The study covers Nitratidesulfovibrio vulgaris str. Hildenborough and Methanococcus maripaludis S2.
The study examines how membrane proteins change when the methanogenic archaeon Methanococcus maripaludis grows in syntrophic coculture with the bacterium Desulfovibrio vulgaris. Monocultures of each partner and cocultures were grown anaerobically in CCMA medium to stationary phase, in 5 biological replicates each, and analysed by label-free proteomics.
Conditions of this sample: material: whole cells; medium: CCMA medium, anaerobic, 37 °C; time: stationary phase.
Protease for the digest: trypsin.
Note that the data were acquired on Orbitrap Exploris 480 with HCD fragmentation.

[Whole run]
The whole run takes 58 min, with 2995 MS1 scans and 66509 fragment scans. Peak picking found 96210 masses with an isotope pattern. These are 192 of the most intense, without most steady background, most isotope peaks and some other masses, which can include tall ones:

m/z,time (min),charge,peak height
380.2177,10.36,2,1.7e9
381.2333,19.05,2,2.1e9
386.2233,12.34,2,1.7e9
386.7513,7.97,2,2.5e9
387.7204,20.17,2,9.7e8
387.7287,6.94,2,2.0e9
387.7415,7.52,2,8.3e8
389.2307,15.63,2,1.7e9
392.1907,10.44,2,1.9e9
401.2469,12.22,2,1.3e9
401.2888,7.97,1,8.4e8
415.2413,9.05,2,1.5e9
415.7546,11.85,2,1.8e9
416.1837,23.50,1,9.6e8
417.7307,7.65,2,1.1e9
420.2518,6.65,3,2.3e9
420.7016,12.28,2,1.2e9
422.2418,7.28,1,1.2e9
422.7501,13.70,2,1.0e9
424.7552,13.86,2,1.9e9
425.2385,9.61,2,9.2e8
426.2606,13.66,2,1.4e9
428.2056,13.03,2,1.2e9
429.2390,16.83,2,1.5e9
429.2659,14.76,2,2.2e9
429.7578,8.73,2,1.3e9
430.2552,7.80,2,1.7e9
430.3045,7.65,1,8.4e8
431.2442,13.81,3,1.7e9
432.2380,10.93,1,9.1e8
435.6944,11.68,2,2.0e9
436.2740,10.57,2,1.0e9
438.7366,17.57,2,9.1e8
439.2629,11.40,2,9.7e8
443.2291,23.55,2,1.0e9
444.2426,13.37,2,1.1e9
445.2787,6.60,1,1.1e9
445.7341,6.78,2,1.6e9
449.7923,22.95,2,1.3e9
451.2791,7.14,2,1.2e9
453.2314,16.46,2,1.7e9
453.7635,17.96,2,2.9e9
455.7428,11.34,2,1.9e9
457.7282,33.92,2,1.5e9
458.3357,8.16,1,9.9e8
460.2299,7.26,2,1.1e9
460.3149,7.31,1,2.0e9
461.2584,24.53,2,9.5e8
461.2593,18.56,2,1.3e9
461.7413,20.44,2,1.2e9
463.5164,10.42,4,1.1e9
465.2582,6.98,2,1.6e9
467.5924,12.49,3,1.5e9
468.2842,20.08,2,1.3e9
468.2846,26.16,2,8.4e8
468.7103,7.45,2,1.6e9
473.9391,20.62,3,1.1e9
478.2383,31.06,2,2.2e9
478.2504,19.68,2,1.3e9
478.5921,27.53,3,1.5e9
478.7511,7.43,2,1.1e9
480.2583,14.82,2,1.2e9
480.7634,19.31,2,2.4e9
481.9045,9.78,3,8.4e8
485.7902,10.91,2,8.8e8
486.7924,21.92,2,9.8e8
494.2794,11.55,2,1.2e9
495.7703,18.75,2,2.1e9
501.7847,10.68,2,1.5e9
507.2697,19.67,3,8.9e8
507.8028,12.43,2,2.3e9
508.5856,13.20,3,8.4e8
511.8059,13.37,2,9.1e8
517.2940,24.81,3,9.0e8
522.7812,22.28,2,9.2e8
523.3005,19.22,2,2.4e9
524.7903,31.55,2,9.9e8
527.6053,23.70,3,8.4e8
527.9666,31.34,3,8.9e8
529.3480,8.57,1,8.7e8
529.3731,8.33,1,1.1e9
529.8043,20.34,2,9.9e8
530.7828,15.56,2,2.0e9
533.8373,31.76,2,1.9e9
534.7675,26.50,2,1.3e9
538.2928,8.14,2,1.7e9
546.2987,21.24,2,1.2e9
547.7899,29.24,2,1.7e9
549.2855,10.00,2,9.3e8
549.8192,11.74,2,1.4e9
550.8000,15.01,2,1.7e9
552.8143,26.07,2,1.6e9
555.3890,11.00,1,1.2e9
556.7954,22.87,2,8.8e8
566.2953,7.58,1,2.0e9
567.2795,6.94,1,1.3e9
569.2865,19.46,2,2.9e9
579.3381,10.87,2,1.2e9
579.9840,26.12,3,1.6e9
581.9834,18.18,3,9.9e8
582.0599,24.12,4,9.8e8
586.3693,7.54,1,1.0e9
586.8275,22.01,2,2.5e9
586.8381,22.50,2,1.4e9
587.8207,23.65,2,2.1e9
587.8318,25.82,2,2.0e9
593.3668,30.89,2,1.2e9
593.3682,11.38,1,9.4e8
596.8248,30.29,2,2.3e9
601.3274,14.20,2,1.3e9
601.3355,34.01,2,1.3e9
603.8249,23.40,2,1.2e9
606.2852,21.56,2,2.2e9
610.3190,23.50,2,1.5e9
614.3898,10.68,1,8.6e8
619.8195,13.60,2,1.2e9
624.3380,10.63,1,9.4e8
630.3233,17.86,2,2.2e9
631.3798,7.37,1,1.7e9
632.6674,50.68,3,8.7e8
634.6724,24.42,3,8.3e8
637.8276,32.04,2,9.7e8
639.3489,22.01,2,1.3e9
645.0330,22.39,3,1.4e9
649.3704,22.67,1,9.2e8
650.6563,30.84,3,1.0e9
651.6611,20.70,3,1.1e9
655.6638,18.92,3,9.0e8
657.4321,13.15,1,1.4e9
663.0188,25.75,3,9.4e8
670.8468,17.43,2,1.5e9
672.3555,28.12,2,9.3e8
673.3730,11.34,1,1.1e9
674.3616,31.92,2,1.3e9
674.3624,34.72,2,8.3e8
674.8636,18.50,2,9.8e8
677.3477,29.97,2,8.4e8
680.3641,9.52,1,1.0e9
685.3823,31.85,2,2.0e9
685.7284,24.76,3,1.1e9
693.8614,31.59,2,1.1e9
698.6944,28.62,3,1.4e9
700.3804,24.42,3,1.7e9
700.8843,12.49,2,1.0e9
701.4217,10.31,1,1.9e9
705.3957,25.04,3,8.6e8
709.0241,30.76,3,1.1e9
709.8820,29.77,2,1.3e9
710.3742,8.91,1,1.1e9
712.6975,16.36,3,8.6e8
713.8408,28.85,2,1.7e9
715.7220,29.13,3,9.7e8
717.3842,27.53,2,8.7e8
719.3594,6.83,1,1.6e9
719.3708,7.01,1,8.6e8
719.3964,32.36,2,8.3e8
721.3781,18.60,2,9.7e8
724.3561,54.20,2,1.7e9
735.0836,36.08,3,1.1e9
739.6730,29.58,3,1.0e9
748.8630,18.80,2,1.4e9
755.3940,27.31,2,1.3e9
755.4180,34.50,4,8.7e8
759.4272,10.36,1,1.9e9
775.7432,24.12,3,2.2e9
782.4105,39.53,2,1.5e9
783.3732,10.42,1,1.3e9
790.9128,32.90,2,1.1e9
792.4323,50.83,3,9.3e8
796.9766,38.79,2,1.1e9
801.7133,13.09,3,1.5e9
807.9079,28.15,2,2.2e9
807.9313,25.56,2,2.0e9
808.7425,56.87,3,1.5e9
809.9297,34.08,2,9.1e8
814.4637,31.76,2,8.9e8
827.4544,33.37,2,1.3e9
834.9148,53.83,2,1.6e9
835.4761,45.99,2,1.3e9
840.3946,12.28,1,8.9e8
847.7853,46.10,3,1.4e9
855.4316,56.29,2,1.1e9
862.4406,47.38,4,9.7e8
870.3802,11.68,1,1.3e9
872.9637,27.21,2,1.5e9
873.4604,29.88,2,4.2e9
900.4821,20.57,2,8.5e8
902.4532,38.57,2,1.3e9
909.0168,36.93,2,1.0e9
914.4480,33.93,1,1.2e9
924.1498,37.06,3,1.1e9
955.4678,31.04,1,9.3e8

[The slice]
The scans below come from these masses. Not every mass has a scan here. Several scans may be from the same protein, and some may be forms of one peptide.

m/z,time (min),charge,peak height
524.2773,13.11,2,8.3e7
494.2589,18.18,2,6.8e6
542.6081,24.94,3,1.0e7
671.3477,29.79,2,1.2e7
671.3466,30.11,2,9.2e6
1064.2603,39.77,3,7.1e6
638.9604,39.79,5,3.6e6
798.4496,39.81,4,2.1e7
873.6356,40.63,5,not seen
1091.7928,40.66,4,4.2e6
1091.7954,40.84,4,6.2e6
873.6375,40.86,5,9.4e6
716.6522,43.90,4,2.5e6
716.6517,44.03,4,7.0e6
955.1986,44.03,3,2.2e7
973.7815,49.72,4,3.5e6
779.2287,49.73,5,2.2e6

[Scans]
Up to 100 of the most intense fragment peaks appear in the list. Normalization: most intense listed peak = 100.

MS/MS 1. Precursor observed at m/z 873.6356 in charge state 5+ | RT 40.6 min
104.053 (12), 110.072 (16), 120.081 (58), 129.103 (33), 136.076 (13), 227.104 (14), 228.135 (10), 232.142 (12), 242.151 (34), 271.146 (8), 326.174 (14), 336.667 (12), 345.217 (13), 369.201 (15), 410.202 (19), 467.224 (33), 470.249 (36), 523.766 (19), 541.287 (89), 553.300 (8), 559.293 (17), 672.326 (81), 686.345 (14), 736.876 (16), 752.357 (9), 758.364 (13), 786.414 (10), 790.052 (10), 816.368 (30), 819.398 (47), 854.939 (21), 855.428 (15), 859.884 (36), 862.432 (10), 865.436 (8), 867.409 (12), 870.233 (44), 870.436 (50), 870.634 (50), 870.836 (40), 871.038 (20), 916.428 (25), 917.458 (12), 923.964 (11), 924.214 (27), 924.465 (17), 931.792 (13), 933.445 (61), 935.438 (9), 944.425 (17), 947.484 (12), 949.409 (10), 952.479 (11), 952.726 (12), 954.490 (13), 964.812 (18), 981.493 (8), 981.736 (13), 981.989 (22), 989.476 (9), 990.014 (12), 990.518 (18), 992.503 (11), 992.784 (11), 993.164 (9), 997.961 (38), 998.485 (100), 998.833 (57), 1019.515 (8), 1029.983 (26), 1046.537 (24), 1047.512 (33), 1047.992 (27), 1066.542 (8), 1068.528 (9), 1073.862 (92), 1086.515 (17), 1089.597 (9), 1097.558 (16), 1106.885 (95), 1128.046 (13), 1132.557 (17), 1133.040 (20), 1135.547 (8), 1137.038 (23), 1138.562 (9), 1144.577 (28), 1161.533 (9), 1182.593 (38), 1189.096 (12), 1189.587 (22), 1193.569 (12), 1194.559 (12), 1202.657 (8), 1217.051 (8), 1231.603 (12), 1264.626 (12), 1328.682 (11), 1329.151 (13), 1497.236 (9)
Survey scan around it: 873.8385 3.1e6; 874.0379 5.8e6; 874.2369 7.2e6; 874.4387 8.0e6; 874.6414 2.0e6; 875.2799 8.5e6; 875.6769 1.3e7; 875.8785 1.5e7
Peptide: KGEMIILVDDEDRENEGDLTIAAQHVTPEVINFMATHGR
Conf.: 99%
Annotation:
232.142 y2
369.201 y3
470.249 y4
541.287 y5
271.146 y5^2
672.326 y6
336.667 y6^2
819.398 y7
410.202 y7^2
933.445 y8
467.224 y8^2
1046.537 y9
523.766 y9^2
686.345 y12^2
736.876 y13^2
786.414 y14^2
854.939 y15^2
954.490 y17^2
990.014 y18^2
559.293 b5
1029.983 b18^2
1086.515 b19^2
1137.038 b20^2
758.364 b20^3
1193.569 b21^2
1264.626 b23^2
931.792 b25^3
964.812 b26^3
1497.236 b27^2
998.485 b27^3
1073.862 b29^3
1106.885 b30^3
1144.577 b31^3
1182.593 b32^3
1231.603 b33^3
916.428 y8-NH3
981.493 y18-NH3^2
1097.558 b10-NH3
935.438 b16-NH3^2
1128.046 b20-H2O^2
870.233 p-NH3^5
227.104 PE internal
228.135 IN internal
326.174 PEV internal
553.300 PEVIN internal
104.053 immonium M
110.072 immonium H
120.081 immonium F
870.436 p-NH3^5 isotope
870.634 p-NH3^5 2nd isotope
870.836 p-NH3^5 3rd isotope
990.518 y18^2 isotope

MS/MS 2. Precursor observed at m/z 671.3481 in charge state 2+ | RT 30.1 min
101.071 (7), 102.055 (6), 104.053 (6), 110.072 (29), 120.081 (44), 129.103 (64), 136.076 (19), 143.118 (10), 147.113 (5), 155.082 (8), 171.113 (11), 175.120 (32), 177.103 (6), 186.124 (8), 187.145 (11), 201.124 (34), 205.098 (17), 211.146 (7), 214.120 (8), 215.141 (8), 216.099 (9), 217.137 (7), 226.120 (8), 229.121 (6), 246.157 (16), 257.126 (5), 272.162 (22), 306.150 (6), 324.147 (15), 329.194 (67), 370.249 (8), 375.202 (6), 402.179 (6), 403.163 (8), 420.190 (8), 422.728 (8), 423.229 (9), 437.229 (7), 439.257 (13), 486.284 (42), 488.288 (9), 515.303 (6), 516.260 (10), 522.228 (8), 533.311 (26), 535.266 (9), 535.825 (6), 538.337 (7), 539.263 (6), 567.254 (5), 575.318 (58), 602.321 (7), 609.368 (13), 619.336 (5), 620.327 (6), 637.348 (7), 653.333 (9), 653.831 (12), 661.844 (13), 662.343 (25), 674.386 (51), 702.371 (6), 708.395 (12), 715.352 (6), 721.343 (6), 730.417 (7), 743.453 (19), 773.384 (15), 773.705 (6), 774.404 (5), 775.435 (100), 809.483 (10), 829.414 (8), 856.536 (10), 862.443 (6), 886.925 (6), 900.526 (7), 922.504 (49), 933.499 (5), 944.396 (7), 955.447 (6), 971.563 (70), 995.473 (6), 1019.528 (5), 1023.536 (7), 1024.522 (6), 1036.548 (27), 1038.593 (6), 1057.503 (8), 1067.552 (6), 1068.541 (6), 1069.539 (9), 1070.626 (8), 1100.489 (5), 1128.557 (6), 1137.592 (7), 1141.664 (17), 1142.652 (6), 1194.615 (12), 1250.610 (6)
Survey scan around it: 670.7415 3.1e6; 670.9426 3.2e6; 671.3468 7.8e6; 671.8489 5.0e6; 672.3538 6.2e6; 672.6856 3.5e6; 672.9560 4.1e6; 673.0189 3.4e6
Peptide: FGTNFTVSIEAR
Conf.: 99%
Annotation:
175.120 y1
246.157 y2
375.202 y3
488.288 y4
575.318 y5
674.386 y6
775.435 y7
922.504 y8
1036.548 y9
1137.592 y10
1194.615 y11
205.098 b2
306.150 b3
420.190 b4
567.254 b5
1019.528 y9-NH3
402.179 b4-H2O
403.163 b4-NH3
177.103 a2
539.263 a5
662.343 p-H2O^2
102.055 immonium E
120.081 immonium F
Looks chimeric with: WHITVAPGAVSAIHHEVDATAPEDMRLDPGR, 5+, precursor 670.54. Ions: b2 324.147, y3 329.194, b3 437.229, b5 637.348, b9 933.499

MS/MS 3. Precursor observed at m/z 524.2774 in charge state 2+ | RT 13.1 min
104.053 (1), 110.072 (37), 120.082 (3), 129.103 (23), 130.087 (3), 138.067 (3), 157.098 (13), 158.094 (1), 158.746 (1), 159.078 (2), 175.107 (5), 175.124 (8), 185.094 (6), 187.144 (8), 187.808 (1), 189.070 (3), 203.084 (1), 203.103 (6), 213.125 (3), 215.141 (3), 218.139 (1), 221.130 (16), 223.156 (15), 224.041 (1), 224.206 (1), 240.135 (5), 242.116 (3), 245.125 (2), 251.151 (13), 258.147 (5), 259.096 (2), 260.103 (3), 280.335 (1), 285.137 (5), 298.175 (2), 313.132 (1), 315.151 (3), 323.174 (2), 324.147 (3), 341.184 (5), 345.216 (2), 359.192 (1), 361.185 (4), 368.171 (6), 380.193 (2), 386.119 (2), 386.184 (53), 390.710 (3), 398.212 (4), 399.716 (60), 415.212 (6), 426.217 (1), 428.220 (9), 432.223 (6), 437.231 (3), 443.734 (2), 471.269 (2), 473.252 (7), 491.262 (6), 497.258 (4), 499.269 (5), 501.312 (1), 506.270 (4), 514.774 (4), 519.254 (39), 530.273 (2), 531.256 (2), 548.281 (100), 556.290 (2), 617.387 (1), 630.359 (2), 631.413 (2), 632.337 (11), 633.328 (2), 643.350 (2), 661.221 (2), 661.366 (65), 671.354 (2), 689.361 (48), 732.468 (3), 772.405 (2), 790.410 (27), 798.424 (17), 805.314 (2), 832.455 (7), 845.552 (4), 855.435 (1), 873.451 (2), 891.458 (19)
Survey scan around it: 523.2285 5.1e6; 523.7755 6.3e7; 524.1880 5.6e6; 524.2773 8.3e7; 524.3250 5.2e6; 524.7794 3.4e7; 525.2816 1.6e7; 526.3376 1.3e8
Peptide: GVTTGISAADR
Conf.: 99%
Annotation:
361.185 y3
432.223 y4
519.254 y5
632.337 y6
689.361 y7
790.410 y8
891.458 y9
157.098 b2
258.147 b3
359.192 b4
158.094 y1-NH3
671.354 y7-H2O
772.405 y8-H2O
873.451 y9-H2O
437.231 y9-H2O^2
240.135 b3-H2O
341.184 b4-H2O
129.103 a2

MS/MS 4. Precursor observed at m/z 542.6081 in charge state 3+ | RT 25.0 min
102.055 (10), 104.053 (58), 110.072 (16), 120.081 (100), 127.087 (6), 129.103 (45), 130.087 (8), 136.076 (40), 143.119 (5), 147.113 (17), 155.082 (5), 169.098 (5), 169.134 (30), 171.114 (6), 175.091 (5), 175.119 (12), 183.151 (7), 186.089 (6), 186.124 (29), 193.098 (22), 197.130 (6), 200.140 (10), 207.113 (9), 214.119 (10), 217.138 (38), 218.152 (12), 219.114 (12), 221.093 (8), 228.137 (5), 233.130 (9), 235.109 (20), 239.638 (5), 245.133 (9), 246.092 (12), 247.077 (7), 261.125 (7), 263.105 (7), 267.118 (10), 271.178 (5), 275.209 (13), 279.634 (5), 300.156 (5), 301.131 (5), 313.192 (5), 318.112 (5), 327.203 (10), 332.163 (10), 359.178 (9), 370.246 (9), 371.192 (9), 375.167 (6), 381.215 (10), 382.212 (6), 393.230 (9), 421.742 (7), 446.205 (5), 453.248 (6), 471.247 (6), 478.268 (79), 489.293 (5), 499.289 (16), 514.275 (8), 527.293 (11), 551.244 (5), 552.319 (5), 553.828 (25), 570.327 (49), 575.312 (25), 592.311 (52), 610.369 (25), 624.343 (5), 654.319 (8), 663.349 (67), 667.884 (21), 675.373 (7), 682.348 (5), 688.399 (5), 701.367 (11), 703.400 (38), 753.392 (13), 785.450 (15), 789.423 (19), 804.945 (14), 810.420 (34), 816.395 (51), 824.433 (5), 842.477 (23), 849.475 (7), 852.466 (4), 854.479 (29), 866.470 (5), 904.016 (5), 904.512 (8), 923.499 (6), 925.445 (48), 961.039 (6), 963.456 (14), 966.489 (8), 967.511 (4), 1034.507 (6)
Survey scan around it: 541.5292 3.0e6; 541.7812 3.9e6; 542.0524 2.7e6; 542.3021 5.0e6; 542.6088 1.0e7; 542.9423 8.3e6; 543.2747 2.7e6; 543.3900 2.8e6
Peptide: no reliable match

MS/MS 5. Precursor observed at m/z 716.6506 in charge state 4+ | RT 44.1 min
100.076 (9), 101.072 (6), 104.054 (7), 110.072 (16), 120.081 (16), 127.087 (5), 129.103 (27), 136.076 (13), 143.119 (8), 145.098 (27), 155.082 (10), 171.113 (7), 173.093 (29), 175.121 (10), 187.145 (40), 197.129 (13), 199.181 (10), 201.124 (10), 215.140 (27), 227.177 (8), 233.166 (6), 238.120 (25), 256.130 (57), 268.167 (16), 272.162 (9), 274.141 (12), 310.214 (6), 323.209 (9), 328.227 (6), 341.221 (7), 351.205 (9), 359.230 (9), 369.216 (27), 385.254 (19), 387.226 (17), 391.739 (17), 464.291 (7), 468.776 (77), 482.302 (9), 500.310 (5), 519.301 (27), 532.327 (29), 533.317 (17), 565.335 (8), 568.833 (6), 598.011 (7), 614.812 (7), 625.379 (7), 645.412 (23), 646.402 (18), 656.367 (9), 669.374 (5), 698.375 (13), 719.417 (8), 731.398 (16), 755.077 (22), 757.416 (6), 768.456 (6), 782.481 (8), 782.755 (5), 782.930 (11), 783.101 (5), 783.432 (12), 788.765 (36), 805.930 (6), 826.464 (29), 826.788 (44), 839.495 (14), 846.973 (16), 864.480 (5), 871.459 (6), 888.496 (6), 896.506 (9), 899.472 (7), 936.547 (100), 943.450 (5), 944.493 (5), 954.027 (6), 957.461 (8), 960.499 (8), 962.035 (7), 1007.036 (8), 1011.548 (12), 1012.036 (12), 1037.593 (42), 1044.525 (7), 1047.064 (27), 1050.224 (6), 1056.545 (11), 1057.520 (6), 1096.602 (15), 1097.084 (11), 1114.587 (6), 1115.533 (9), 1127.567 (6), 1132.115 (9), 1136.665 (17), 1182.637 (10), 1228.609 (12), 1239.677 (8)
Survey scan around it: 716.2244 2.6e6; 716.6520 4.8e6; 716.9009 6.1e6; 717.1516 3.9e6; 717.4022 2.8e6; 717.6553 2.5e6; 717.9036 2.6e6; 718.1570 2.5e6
Peptide: ATTILTAVADDVKAEDIVTPGHIFPLR
Conf.: 99%
Annotation:
175.121 y1
385.254 y3
532.327 y4
645.412 y5
323.209 y5^2
391.739 y6^2
839.495 y7
936.547 y8
468.776 y8^2
1037.593 y9
519.301 y9^2
1136.665 y10
568.833 y10^2
625.379 y11^2
782.930 y14^2
846.973 y15^2
896.506 y16^2
598.011 y16^3
954.027 y17^2
1011.548 y18^2
1047.064 y19^2
698.375 y19^3
1096.602 y20^2
731.398 y20^3
1132.115 y21^2
755.077 y21^3
1182.637 y22^2
788.765 y22^3
826.464 y23^3
173.093 b2
274.141 b3
387.226 b4
500.310 b5
155.082 b2-H2O
256.130 b3-H2O
369.216 b4-H2O
482.302 b5-H2O
145.098 a2
359.230 a4
143.119 AV-CO internal
171.113 AV internal
187.145 TI-CO internal
197.129 TI-H2O internal
199.181 IL-CO internal
201.124 VT internal
215.140 TI internal
227.177 IL internal
272.162 TAV internal
310.214 TIL-H2O internal
328.227 TIL internal
110.072 immonium H
120.081 immonium F
783.432 y14^2 isotope

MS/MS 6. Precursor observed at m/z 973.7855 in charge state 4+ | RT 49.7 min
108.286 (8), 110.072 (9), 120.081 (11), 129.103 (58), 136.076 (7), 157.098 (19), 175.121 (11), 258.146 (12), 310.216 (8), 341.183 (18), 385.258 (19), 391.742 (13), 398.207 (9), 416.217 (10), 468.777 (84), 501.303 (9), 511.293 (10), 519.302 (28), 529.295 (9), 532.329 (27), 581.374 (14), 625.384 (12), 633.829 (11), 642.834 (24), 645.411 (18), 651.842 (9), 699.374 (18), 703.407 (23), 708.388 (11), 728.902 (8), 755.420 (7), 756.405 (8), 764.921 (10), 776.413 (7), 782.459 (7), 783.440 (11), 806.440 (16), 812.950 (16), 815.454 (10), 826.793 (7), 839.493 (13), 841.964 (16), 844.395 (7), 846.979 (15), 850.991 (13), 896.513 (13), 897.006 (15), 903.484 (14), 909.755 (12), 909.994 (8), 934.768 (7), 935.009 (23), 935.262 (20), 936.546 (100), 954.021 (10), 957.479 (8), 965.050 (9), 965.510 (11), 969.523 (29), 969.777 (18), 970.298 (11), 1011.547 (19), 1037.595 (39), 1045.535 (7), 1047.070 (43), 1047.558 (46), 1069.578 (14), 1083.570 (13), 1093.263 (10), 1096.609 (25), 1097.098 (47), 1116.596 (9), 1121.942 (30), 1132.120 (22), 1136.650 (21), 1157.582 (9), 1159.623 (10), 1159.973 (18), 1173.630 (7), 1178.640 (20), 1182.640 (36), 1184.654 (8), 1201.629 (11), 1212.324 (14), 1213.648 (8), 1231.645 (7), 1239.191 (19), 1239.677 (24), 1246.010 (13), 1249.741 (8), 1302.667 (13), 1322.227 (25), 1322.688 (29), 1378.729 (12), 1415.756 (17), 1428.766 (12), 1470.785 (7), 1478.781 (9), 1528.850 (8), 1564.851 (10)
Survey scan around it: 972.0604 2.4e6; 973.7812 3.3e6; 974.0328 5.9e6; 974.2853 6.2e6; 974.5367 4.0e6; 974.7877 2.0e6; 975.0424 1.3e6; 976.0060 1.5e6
Relative to scan 5, the neutral mass is about 1028.54 Da heavier. Recurring here: scan 5's y15^2, y16^2, y17^2, y18^2, y19^2, y20^2, y21^2 and y22^2. Moved by the same mass: scan 5's b2 to 1201.629 (b13 here), b3 to 1302.667 (b14 here), b4 to 1415.756 (b15 here), b5 to 1528.850 (b16 here).
Peptide: GVTTGISAADRATTILTAVADDVKAEDIVTPGHIFPLR
Conf.: 99%
Annotation:
175.121 y1
385.258 y3
532.329 y4
645.411 y5
782.459 y6
391.742 y6^2
839.493 y7
936.546 y8
468.777 y8^2
1037.595 y9
519.302 y9^2
1136.650 y10
1249.741 y11
625.384 y11^2
1564.851 y14
846.979 y15^2
896.513 y16^2
954.021 y17^2
1011.547 y18^2
1047.070 y19^2
1096.609 y20^2
1132.120 y21^2
1182.640 y22^2
1239.191 y23^2
1121.942 y32^3
1159.623 y33^3
1178.640 y34^3
1212.324 y35^3
1246.010 y36^3
157.098 b2
258.146 b3
416.217 b5
529.295 b6
1201.629 b13
1302.667 b14
651.842 b14^2
1415.756 b15
708.388 b15^2
1528.850 b16
764.921 b16^2
815.454 b17^2
1378.729 b28^2
1478.781 b30^2
1173.630 y22-H2O^2
341.183 b4-H2O
398.207 b5-H2O
511.293 b6-H2O
1083.570 b12-NH3
642.834 b14-H2O^2
699.374 b15-H2O^2
756.405 b16-NH3^2
806.440 b17-H2O^2
841.964 b18-H2O^2
129.103 a2
501.303 a6
969.523 p-NH3^4
110.072 immonium H
120.081 immonium F
969.777 p-NH3^4 isotope

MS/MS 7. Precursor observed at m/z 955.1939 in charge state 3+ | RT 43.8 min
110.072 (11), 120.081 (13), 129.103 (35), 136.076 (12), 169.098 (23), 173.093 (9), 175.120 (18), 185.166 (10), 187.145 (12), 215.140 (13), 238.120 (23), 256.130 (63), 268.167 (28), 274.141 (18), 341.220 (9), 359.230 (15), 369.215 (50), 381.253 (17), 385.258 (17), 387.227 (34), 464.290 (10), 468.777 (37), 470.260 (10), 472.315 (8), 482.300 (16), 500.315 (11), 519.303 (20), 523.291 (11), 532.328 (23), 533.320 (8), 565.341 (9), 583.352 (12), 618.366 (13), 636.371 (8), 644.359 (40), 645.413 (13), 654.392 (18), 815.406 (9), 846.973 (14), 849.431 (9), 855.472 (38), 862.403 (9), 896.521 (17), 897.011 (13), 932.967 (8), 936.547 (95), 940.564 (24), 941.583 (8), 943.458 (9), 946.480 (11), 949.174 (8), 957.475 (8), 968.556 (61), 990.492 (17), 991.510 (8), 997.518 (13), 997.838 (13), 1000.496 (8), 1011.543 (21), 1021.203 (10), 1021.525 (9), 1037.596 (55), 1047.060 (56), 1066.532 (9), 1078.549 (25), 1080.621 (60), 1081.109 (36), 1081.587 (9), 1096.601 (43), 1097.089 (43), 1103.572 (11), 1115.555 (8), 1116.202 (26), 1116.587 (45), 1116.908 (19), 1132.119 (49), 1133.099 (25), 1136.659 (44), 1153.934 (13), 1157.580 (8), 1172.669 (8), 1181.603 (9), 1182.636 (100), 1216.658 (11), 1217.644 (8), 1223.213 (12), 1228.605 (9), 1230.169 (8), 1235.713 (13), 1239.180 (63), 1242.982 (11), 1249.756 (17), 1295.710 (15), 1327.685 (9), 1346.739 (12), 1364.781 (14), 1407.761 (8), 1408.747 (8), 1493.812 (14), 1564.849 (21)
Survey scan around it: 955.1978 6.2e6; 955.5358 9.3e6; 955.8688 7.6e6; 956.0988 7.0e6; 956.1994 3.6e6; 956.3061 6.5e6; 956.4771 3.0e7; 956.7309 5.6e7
The same neutral mass as scan 5, in a different charge state and at about the same time. Shared peaks include that scan's y10, y15^2, y16^2, y18^2, y19^2, y20^2, y21^2 and y22^2.
Peptide: ATTILTAVADDVKAEDIVTPGHIFPLR
Conf.: 99%
Annotation:
175.120 y1
385.258 y3
532.328 y4
645.413 y5
936.547 y8
468.777 y8^2
1037.596 y9
519.303 y9^2
1136.659 y10
1249.756 y11
1364.781 y12
1493.812 y13
1564.849 y14
846.973 y15^2
896.521 y16^2
1011.543 y18^2
1047.060 y19^2
1096.601 y20^2
1132.119 y21^2
1182.636 y22^2
1239.180 y23^2
1295.710 y24^2
173.093 b2
274.141 b3
387.227 b4
500.315 b5
1230.169 y23-H2O^2
256.130 b3-H2O
369.215 b4-H2O
482.300 b5-H2O
583.352 b6-H2O
654.392 b7-H2O
359.230 a4
472.315 a5
187.145 TI-CO internal
215.140 TI internal
110.072 immonium H
120.081 immonium F

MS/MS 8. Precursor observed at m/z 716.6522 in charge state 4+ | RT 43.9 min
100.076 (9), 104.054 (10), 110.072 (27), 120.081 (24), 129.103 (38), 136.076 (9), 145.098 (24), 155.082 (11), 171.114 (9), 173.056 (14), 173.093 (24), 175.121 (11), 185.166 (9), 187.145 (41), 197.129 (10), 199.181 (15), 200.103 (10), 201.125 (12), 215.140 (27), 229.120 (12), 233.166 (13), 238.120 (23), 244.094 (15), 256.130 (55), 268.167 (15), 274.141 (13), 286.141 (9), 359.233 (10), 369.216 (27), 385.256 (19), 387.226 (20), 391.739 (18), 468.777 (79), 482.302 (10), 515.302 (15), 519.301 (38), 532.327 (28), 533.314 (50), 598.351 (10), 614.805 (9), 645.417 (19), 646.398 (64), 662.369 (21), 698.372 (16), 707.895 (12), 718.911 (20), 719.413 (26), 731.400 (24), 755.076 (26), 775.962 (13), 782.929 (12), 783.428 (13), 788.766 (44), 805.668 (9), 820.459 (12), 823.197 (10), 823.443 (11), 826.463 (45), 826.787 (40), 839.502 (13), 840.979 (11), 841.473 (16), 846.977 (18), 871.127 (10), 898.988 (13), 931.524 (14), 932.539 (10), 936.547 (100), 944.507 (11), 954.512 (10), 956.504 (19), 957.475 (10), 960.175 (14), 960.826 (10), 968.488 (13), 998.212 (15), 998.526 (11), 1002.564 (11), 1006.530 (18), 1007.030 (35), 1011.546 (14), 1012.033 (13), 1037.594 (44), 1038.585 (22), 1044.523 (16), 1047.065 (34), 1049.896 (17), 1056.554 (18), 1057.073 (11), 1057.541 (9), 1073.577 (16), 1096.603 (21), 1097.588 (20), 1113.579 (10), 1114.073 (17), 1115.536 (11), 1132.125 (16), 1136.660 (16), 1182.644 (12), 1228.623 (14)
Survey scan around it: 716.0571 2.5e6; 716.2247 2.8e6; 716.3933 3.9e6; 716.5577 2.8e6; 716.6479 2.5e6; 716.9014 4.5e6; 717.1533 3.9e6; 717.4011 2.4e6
The same precursor as scan 5 and at about the same time. The peaks in common include scan 5's y19^3, y20^2, y20^3, y21^2, y21^3, y22^2, y22^3 and y23^3.
Peptide: ATTILTAVADDVKAEDIVTPGHIFPLR
Conf.: 99%
Annotation:
175.121 y1
385.256 y3
532.327 y4
645.417 y5
391.739 y6^2
839.502 y7
936.547 y8
468.777 y8^2
1037.594 y9
519.301 y9^2
1136.660 y10
782.929 y14^2
846.977 y15^2
1011.546 y18^2
1047.065 y19^2
698.372 y19^3
1096.603 y20^2
731.400 y20^3
1132.125 y21^2
755.076 y21^3
1182.644 y22^2
788.766 y22^3
826.463 y23^3
931.524 y26^3
173.093 b2
274.141 b3
387.226 b4
515.302 y4-NH3
155.082 b2-H2O
256.130 b3-H2O
369.216 b4-H2O
482.302 b5-H2O
145.098 a2
359.233 a4
171.114 AV internal
187.145 TI-CO internal
197.129 TI-H2O internal
201.125 VT internal
215.140 TI internal
229.120 DI internal
286.141 VAD internal
110.072 immonium H
120.081 immonium F
783.428 y14^2 isotope

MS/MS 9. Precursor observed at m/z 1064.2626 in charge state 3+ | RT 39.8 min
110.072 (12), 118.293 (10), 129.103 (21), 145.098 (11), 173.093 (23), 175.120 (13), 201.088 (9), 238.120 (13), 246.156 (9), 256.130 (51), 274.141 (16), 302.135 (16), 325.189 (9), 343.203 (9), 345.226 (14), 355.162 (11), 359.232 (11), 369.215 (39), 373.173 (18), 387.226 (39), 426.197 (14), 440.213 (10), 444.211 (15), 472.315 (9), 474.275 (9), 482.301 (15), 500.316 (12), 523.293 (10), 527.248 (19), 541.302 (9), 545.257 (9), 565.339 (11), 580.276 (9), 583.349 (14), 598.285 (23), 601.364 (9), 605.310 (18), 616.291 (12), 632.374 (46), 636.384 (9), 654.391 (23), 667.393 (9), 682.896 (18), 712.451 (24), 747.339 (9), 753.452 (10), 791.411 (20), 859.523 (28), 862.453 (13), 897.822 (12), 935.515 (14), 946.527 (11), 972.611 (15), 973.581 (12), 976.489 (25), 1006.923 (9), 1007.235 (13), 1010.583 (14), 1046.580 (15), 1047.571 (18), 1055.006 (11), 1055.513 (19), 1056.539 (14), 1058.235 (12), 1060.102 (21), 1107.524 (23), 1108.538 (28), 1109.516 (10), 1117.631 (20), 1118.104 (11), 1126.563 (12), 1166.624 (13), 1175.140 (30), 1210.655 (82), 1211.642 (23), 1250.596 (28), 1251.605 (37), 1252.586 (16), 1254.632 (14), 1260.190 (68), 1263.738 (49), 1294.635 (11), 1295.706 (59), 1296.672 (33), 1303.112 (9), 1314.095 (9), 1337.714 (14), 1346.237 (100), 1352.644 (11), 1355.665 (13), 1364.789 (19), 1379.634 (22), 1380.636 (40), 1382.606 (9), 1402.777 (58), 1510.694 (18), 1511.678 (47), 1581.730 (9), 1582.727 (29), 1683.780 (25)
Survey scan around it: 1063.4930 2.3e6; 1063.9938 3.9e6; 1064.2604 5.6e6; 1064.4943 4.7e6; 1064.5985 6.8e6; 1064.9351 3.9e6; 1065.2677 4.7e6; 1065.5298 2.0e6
Against scan 8, this peptide measures about 327.19 Da heavier. The peaks in common include that scan's b2, b3 and b4. Moved by the same mass, divided by the ion's charge: scan 8's y3 to 712.451 (y6 here), y4 to 859.523 (y7 here), y5 to 972.611 (y8 here), y8 to 1263.738 (y11 here), y8^2 to 632.374 (y11^2 here).
Peptide: ATTILTAVADDVKAEDIVTPGHIFPLRAQK
Conf.: 99%
Annotation:
712.451 y6
859.523 y7
972.611 y8
1263.738 y11
632.374 y11^2
1364.789 y12
682.896 y12^2
946.527 y17^2
1010.583 y18^2
1060.102 y19^2
1117.631 y20^2
1175.140 y21^2
1210.655 y22^2
1260.190 y23^2
1295.706 y24^2
1346.237 y25^2
1402.777 y26^2
173.093 b2
274.141 b3
387.226 b4
500.316 b5
601.364 b6
1166.624 b23^2
129.103 y1-H2O
1337.714 y25-NH3^2
256.130 b3-H2O
369.215 b4-H2O
482.301 b5-H2O
583.349 b6-H2O
654.391 b7-H2O
753.452 b8-H2O
145.098 a2
359.232 a4
472.315 a5
201.088 AE internal
444.211 KAED internal
110.072 immonium H

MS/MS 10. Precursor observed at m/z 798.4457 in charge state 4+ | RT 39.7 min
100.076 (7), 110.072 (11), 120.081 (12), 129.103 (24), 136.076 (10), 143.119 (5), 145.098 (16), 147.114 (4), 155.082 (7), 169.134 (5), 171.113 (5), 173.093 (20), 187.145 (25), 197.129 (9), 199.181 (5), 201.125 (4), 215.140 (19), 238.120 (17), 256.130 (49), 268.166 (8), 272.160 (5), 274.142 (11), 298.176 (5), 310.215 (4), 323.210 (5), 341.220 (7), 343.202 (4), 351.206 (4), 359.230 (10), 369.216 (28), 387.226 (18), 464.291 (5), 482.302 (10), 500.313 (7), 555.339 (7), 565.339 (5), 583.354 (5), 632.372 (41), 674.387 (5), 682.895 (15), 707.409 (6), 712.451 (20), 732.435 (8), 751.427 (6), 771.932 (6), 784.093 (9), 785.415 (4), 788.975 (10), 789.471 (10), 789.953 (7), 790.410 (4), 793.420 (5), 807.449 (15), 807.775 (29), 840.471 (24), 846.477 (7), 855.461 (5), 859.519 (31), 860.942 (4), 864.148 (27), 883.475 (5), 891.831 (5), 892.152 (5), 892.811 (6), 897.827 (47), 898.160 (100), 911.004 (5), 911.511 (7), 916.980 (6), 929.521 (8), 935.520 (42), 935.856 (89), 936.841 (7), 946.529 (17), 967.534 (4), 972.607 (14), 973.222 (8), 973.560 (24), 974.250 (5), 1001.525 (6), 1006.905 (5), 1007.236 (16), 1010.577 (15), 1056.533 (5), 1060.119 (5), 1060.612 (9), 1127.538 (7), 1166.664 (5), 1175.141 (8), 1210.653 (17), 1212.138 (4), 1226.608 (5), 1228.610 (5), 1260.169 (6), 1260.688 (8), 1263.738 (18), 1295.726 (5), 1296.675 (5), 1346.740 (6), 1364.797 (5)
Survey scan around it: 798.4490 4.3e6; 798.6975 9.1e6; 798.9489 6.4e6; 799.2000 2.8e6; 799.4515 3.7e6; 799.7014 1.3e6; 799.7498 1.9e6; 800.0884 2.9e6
Same neutral mass as scan 9, in a different charge state and at about the same time. Shared peaks include scan 9's y12, y12^2, y17^2, y18^2, y19^2, y21^2, y22^2 and y24^2.
Peptide: ATTILTAVADDVKAEDIVTPGHIFPLRAQK
Conf.: 99%
Annotation:
147.114 y1
712.451 y6
859.519 y7
972.607 y8
555.339 y9^2
1263.738 y11
632.372 y11^2
1364.797 y12
682.895 y12^2
732.435 y13^2
788.975 y14^2
846.477 y15^2
911.004 y16^2
946.529 y17^2
1010.577 y18^2
1060.119 y19^2
1175.141 y21^2
1210.653 y22^2
807.449 y22^3
840.471 y23^3
1295.726 y24^2
864.148 y24^3
897.827 y25^3
935.520 y26^3
973.222 y27^3
1006.905 y28^3
173.093 b2
274.142 b3
387.226 b4
500.313 b5
129.103 y1-H2O
674.387 y12-NH3^2
155.082 b2-H2O
256.130 b3-H2O
369.216 b4-H2O
482.302 b5-H2O
583.354 b6-H2O
855.461 b17-H2O^2
145.098 a2
359.230 a4
143.119 AV-CO internal
171.113 AV internal
187.145 TI-CO internal
197.129 TI-H2O internal
201.125 VT internal
215.140 TI internal
272.160 TAV internal
298.176 VTP internal
343.202 DVK internal
110.072 immonium H
120.081 immonium F
789.471 y14^2 isotope
898.160 y25^3 isotope
911.511 y16^2 isotope
935.856 y26^3 isotope
973.560 y27^3 isotope
1007.236 y28^3 isotope
1060.612 y19^2 isotope

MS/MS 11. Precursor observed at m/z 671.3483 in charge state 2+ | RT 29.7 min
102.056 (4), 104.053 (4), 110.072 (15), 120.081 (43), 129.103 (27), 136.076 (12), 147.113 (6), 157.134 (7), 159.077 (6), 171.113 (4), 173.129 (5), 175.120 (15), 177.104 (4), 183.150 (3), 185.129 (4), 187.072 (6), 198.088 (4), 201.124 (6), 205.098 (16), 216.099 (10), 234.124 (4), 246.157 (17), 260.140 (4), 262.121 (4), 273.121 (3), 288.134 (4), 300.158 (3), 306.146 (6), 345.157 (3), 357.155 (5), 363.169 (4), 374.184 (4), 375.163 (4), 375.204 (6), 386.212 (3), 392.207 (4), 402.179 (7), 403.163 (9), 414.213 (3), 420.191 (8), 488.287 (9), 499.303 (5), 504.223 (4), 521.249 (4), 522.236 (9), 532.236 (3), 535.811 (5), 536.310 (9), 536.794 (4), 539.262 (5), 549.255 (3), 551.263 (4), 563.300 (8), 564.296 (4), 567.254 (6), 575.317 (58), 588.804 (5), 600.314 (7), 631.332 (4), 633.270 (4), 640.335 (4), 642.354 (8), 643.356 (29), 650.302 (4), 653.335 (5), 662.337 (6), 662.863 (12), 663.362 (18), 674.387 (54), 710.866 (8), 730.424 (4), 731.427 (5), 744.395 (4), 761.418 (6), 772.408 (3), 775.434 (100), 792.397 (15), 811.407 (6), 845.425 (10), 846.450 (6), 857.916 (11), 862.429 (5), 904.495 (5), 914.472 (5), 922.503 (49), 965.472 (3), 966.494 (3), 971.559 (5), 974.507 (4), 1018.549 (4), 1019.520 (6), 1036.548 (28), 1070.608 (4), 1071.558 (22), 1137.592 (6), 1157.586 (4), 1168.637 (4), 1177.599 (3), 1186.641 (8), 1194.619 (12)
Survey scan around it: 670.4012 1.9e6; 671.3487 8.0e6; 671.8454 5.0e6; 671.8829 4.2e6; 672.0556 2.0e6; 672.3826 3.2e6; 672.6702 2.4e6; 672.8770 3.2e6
Same precursor as scan 2 and at about the same time. Shared peaks include scan 2's y4, y5, y6, y7, y8, y9, y10 and y11.
Peptide: FGTNFTVSIEAR
Conf.: 99%
Annotation:
175.120 y1
246.157 y2
375.204 y3
488.287 y4
575.317 y5
674.387 y6
775.434 y7
922.503 y8
1036.548 y9
1137.592 y10
1194.619 y11
205.098 b2
306.146 b3
420.191 b4
567.254 b5
904.495 y8-H2O
1019.520 y9-NH3
1177.599 y11-NH3
588.804 y11-H2O^2
288.134 b3-H2O
402.179 b4-H2O
403.163 b4-NH3
650.302 b6-H2O
177.104 a2
539.262 a5
662.337 p-H2O^2
159.077 GT internal
173.129 TV-CO internal
198.088 TN-H2O internal
201.124 TV internal
216.099 TN internal
234.124 NF-CO internal
262.121 NF internal
273.121 GTN internal
345.157 TNF-H2O internal
363.169 TNF internal
102.056 immonium E
120.081 immonium F

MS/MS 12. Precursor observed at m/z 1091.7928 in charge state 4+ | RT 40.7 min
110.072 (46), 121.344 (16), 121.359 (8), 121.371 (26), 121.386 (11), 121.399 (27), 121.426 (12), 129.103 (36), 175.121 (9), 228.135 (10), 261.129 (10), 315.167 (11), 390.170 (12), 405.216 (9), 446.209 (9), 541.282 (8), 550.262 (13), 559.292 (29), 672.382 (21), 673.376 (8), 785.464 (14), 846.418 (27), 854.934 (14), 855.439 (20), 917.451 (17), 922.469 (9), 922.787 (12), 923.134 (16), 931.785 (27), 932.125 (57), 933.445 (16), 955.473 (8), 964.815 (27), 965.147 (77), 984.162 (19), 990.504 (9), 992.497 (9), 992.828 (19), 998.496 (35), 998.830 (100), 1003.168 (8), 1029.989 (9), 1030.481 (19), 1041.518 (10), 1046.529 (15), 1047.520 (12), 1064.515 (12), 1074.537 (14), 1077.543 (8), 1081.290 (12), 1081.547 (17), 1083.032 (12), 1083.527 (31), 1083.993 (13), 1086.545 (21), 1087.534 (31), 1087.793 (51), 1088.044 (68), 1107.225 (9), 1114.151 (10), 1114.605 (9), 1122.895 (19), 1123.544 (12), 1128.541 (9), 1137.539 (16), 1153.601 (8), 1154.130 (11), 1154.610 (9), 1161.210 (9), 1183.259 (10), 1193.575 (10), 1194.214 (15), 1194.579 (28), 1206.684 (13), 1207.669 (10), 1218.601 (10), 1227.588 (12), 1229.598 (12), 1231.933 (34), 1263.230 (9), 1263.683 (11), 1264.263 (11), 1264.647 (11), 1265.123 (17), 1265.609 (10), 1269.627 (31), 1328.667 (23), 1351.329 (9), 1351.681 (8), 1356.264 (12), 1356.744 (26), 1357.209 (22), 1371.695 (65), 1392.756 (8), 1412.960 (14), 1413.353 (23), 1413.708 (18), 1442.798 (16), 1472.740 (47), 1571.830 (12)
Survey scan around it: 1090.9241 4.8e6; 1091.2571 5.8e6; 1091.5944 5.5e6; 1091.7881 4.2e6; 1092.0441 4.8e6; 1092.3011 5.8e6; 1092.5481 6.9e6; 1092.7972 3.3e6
Same neutral mass as scan 1, in a different charge state and at about the same time. Shared peaks include that scan's b21^2, b25^3, b26^3, b27^3, y5, y8, y9 and y15^2.
Peptide: KGEMIILVDDEDRENEGDLTIAAQHVTPEVINFMATHGR
Conf.: 90%
Annotation:
175.121 y1
541.282 y5
933.445 y8
1046.529 y9
1371.695 y12
1472.740 y13
1571.830 y14
854.934 y15^2
1153.601 y21^2
315.167 b3
446.209 b4
559.292 b5
672.382 b6
785.464 b7
1114.605 b10
1029.989 b18^2
1193.575 b21^2
1328.667 b24^2
931.785 b25^3
964.815 b26^3
998.496 b27^3
846.418 y15-NH3^2
1088.044 y20-H2O^2
1128.541 b20-NH3^2
1087.534 p-NH3^4
110.072 immonium H
855.439 y15^2 isotope
932.125 b25^3 isotope
965.147 b26^3 isotope
998.830 b27^3 isotope
1087.793 p-NH3^4 isotope

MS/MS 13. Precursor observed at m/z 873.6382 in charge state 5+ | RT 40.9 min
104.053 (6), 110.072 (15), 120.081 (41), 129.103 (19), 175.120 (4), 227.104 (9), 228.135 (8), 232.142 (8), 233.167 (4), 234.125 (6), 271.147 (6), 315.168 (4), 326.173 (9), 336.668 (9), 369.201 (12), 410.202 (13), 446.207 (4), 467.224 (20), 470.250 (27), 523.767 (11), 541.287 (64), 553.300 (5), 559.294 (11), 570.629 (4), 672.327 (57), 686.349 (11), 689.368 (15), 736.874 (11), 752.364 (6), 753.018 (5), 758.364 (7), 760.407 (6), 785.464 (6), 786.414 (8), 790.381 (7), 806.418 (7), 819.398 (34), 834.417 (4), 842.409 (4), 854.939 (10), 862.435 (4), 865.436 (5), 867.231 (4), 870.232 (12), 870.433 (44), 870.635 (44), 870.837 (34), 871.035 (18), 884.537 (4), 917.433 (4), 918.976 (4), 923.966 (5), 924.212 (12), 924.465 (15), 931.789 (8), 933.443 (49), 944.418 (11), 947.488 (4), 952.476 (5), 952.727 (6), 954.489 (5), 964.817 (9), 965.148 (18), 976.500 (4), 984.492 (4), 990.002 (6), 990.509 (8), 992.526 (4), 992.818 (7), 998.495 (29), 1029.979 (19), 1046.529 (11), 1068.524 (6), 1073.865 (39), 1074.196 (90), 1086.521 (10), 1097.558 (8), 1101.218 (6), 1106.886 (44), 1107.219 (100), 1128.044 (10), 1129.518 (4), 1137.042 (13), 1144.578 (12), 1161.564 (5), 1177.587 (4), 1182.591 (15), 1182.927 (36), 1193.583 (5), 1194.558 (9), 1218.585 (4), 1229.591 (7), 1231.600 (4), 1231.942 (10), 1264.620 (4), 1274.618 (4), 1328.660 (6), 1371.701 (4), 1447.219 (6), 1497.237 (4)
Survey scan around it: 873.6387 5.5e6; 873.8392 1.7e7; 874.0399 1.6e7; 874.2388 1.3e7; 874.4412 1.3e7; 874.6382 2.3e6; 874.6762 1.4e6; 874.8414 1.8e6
Same neutral mass as scan 12, in a different charge state and at about the same time. The peaks in common include that scan's b26^3, b27^3, y1, y5, y8, y9, y12 and y15^2.
Peptide: KGEMIILVDDEDRENEGDLTIAAQHVTPEVINFMATHGR
Conf.: 99%
Annotation:
175.120 y1
232.142 y2
369.201 y3
470.250 y4
541.287 y5
271.147 y5^2
672.327 y6
336.668 y6^2
819.398 y7
410.202 y7^2
933.443 y8
467.224 y8^2
1046.529 y9
523.767 y9^2
1371.701 y12
686.349 y12^2
736.874 y13^2
786.414 y14^2
854.939 y15^2
918.976 y16^2
954.489 y17^2
990.002 y18^2
315.168 b3
446.207 b4
559.294 b5
785.464 b7
884.537 b8
1029.979 b18^2
1086.521 b19^2
1137.042 b20^2
758.364 b20^3
1193.583 b21^2
1264.620 b23^2
1328.660 b24^2
931.789 b25^3
964.817 b26^3
1497.237 b27^2
998.495 b27^3
1073.865 b29^3
1106.886 b30^3
1144.578 b31^3
1182.591 b32^3
1097.558 b10-NH3
1128.044 b20-H2O^2
870.232 p-NH3^5
227.104 PE internal
228.135 IN internal
326.173 PEV internal
553.300 PEVIN internal
104.053 immonium M
110.072 immonium H
120.081 immonium F
870.433 p-NH3^5 isotope
870.635 p-NH3^5 2nd isotope
870.837 p-NH3^5 3rd isotope
965.148 b26^3 isotope
990.509 y18^2 isotope
1074.196 b29^3 isotope
1107.219 b30^3 isotope
1182.927 b32^3 isotope

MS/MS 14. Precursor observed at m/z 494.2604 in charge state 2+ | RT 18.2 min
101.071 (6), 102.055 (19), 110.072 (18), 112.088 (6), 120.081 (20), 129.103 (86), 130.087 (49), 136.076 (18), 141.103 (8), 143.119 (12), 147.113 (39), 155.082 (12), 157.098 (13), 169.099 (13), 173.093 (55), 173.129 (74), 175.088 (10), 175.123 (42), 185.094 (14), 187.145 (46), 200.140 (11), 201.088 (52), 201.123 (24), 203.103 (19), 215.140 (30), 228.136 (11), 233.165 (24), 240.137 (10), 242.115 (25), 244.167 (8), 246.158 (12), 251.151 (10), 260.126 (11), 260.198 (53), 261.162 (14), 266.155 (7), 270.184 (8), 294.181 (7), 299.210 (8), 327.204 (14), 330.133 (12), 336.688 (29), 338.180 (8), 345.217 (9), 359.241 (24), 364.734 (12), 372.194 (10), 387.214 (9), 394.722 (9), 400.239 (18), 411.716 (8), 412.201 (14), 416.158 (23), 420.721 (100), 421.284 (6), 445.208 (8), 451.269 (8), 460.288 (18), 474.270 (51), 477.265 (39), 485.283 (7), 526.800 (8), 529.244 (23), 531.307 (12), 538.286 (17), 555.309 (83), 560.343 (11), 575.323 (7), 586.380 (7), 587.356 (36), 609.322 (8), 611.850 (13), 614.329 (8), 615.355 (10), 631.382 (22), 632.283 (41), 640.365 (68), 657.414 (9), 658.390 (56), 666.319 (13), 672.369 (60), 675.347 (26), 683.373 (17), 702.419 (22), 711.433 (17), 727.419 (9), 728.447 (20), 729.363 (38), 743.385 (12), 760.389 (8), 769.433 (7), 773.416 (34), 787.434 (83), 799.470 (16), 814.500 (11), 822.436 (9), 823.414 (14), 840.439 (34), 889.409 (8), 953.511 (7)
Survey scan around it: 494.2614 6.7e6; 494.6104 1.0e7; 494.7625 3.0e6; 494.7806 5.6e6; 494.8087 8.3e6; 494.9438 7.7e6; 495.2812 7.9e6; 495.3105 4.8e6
Peptide: AEEAIDAIR
Conf.: 99%
Annotation:
175.123 y1
359.241 y3
474.270 y4
587.356 y5
294.181 y5^2
658.390 y6
787.434 y7
201.088 b2
330.133 b3
769.433 y7-H2O
173.093 a2
102.055 immonium E
112.088 immonium R-NH3
Looks chimeric with: SIIHYDIK, 2+, precursor 494.78. Ions: y1 147.113, b2 201.123, y2 260.198, b4 451.269, y4 538.286, b5 614.329, y5 675.347, b6 729.363

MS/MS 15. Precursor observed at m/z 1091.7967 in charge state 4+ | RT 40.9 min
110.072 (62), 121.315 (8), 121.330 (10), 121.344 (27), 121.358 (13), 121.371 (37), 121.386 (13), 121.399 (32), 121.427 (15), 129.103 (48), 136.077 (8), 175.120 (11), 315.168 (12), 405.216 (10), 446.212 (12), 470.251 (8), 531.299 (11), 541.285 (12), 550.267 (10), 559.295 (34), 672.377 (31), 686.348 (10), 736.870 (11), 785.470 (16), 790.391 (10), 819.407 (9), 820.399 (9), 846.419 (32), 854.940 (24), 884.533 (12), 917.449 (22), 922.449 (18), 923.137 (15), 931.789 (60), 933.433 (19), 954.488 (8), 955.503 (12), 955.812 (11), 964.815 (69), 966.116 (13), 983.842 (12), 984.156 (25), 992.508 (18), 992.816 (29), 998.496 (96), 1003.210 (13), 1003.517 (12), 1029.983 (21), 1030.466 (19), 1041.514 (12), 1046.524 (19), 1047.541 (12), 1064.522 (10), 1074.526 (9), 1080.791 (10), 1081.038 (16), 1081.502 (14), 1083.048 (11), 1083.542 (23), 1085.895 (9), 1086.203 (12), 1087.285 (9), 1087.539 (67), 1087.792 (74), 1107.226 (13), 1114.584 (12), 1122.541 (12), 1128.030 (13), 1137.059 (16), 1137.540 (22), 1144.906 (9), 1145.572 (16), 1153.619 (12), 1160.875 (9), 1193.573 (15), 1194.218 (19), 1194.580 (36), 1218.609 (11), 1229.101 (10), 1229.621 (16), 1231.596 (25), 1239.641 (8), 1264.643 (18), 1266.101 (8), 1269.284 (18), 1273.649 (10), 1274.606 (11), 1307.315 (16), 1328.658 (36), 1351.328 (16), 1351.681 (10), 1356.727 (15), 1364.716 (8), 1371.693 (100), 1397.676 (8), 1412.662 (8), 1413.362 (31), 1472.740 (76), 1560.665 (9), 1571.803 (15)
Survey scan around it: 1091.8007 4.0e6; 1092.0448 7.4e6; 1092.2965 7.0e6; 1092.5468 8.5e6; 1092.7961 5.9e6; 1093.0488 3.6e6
Same neutral mass as scan 13, at another charge and at about the same time. The peaks in common include scan 13's y7, y8, y9, y12, y12^2, y13^2, y15^2 and y17^2.
Peptide: KGEMIILVDDEDRENEGDLTIAAQHVTPEVINFMATHGR
Conf.: 99%
Annotation:
175.120 y1
470.251 y4
541.285 y5
819.407 y7
933.433 y8
1046.524 y9
1145.572 y10
1371.693 y12
686.348 y12^2
1472.740 y13
736.870 y13^2
1571.803 y14
854.940 y15^2
954.488 y17^2
1153.619 y21^2
1239.641 y23^2
1122.541 y30^3
1160.875 y31^3
1269.284 y34^3
1412.662 y38^3
315.168 b3
446.212 b4
559.295 b5
672.377 b6
785.470 b7
884.533 b8
1114.584 b10
1029.983 b18^2
1137.059 b20^2
1193.573 b21^2
1229.101 b22^2
1264.643 b23^2
1328.658 b24^2
931.789 b25^3
964.815 b26^3
998.496 b27^3
1231.596 b33^3
846.419 y15-NH3^2
1128.030 b20-H2O^2
531.299 a5
1087.285 p-H2O^4
1087.539 p-NH3^4
110.072 immonium H
1087.792 p-NH3^4 isotope

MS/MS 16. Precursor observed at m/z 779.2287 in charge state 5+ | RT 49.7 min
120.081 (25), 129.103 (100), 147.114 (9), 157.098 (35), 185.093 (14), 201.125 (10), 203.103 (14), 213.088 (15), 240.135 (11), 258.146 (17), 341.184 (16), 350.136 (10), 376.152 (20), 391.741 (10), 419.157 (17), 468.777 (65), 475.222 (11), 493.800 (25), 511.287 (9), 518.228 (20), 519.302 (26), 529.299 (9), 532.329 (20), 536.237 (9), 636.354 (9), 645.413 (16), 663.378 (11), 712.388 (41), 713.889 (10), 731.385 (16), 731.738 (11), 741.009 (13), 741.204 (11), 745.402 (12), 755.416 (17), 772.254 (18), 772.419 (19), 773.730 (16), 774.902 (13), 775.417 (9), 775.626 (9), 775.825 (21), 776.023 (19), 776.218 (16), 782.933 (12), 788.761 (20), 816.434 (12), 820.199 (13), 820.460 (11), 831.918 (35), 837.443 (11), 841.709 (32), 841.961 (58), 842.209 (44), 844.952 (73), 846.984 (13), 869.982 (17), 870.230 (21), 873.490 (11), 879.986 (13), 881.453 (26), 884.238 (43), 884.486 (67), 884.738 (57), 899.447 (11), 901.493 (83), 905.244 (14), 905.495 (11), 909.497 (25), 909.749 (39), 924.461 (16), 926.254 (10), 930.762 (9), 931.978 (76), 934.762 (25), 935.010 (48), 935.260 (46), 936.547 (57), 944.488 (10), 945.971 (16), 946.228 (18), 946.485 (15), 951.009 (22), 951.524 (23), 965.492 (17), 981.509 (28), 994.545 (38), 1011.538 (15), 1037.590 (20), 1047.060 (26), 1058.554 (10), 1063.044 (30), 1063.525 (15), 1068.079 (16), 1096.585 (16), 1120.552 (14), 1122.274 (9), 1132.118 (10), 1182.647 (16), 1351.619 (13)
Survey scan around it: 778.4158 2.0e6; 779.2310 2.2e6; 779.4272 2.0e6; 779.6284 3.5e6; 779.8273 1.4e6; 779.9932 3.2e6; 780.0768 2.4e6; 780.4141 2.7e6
Same neutral mass as scan 6, at another charge and at about the same time. Shared peaks include scan 6's y9, y9^2, y15^2, y18^2, y19^2, y20^2, y21^2 and y22^2.
Peptide: GVTTGISAADRATTILTAVADDVKAEDIVTPGHIFPLR
Conf.: 90%
Annotation:
532.329 y4
645.413 y5
391.741 y6^2
936.547 y8
468.777 y8^2
1037.590 y9
519.302 y9^2
782.933 y14^2
846.984 y15^2
636.354 y17^3
1011.538 y18^2
1047.060 y19^2
1096.585 y20^2
731.385 y20^3
1132.118 y21^2
1182.647 y22^2
788.761 y22^3
157.098 b2
258.146 b3
529.299 b6
240.135 b3-H2O
341.184 b4-H2O
511.287 b6-H2O
841.961 b18-H2O^2
129.103 a2
775.626 p-H2O^5
775.825 p-NH3^5
120.081 immonium F
776.023 p-NH3^5 isotope
776.218 p-NH3^5 2nd isotope

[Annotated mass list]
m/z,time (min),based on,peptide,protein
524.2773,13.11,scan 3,GVTTGISAADR,ribAB
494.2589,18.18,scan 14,AEEAIDAIR,ribAB
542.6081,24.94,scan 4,unlabelled,-
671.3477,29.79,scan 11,FGTNFTVSIEAR,ribAB
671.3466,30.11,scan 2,FGTNFTVSIEAR,ribAB
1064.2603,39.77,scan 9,ATTILTAVADDVKAEDIVTPGHIFPLRAQK,ribAB
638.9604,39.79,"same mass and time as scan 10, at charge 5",ATTILTAVADDVKAEDIVTPGHIFPLRAQK,ribAB
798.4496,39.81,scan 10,ATTILTAVADDVKAEDIVTPGHIFPLRAQK,ribAB
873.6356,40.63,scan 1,KGEMIILVDDEDRENEGDLTIAAQHVTPEVINFMATHGR,ribAB
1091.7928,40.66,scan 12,KGEMIILVDDEDRENEGDLTIAAQHVTPEVINFMATHGR,ribAB
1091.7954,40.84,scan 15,KGEMIILVDDEDRENEGDLTIAAQHVTPEVINFMATHGR,ribAB
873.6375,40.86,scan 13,KGEMIILVDDEDRENEGDLTIAAQHVTPEVINFMATHGR,ribAB
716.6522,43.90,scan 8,ATTILTAVADDVKAEDIVTPGHIFPLR,ribAB
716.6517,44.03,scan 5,ATTILTAVADDVKAEDIVTPGHIFPLR,ribAB
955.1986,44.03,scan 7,ATTILTAVADDVKAEDIVTPGHIFPLR,ribAB
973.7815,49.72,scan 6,GVTTGISAADRATTILTAVADDVKAEDIVTPGHIFPLR,ribAB
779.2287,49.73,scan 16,GVTTGISAADRATTILTAVADDVKAEDIVTPGHIFPLR,ribAB

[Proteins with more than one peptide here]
- Scans 1, 2, 3, 5, 6, 7, 8, 9, 10, 11, 12, 13, 14, 15 and 16: 7 peptides of Riboflavin biosynthesis protein RibBA (ribAB, Q72CT4, Nitratidesulfovibrio vulgaris). These scans cover residues 6-53, 81-92 and 94-134 of its 409 residues.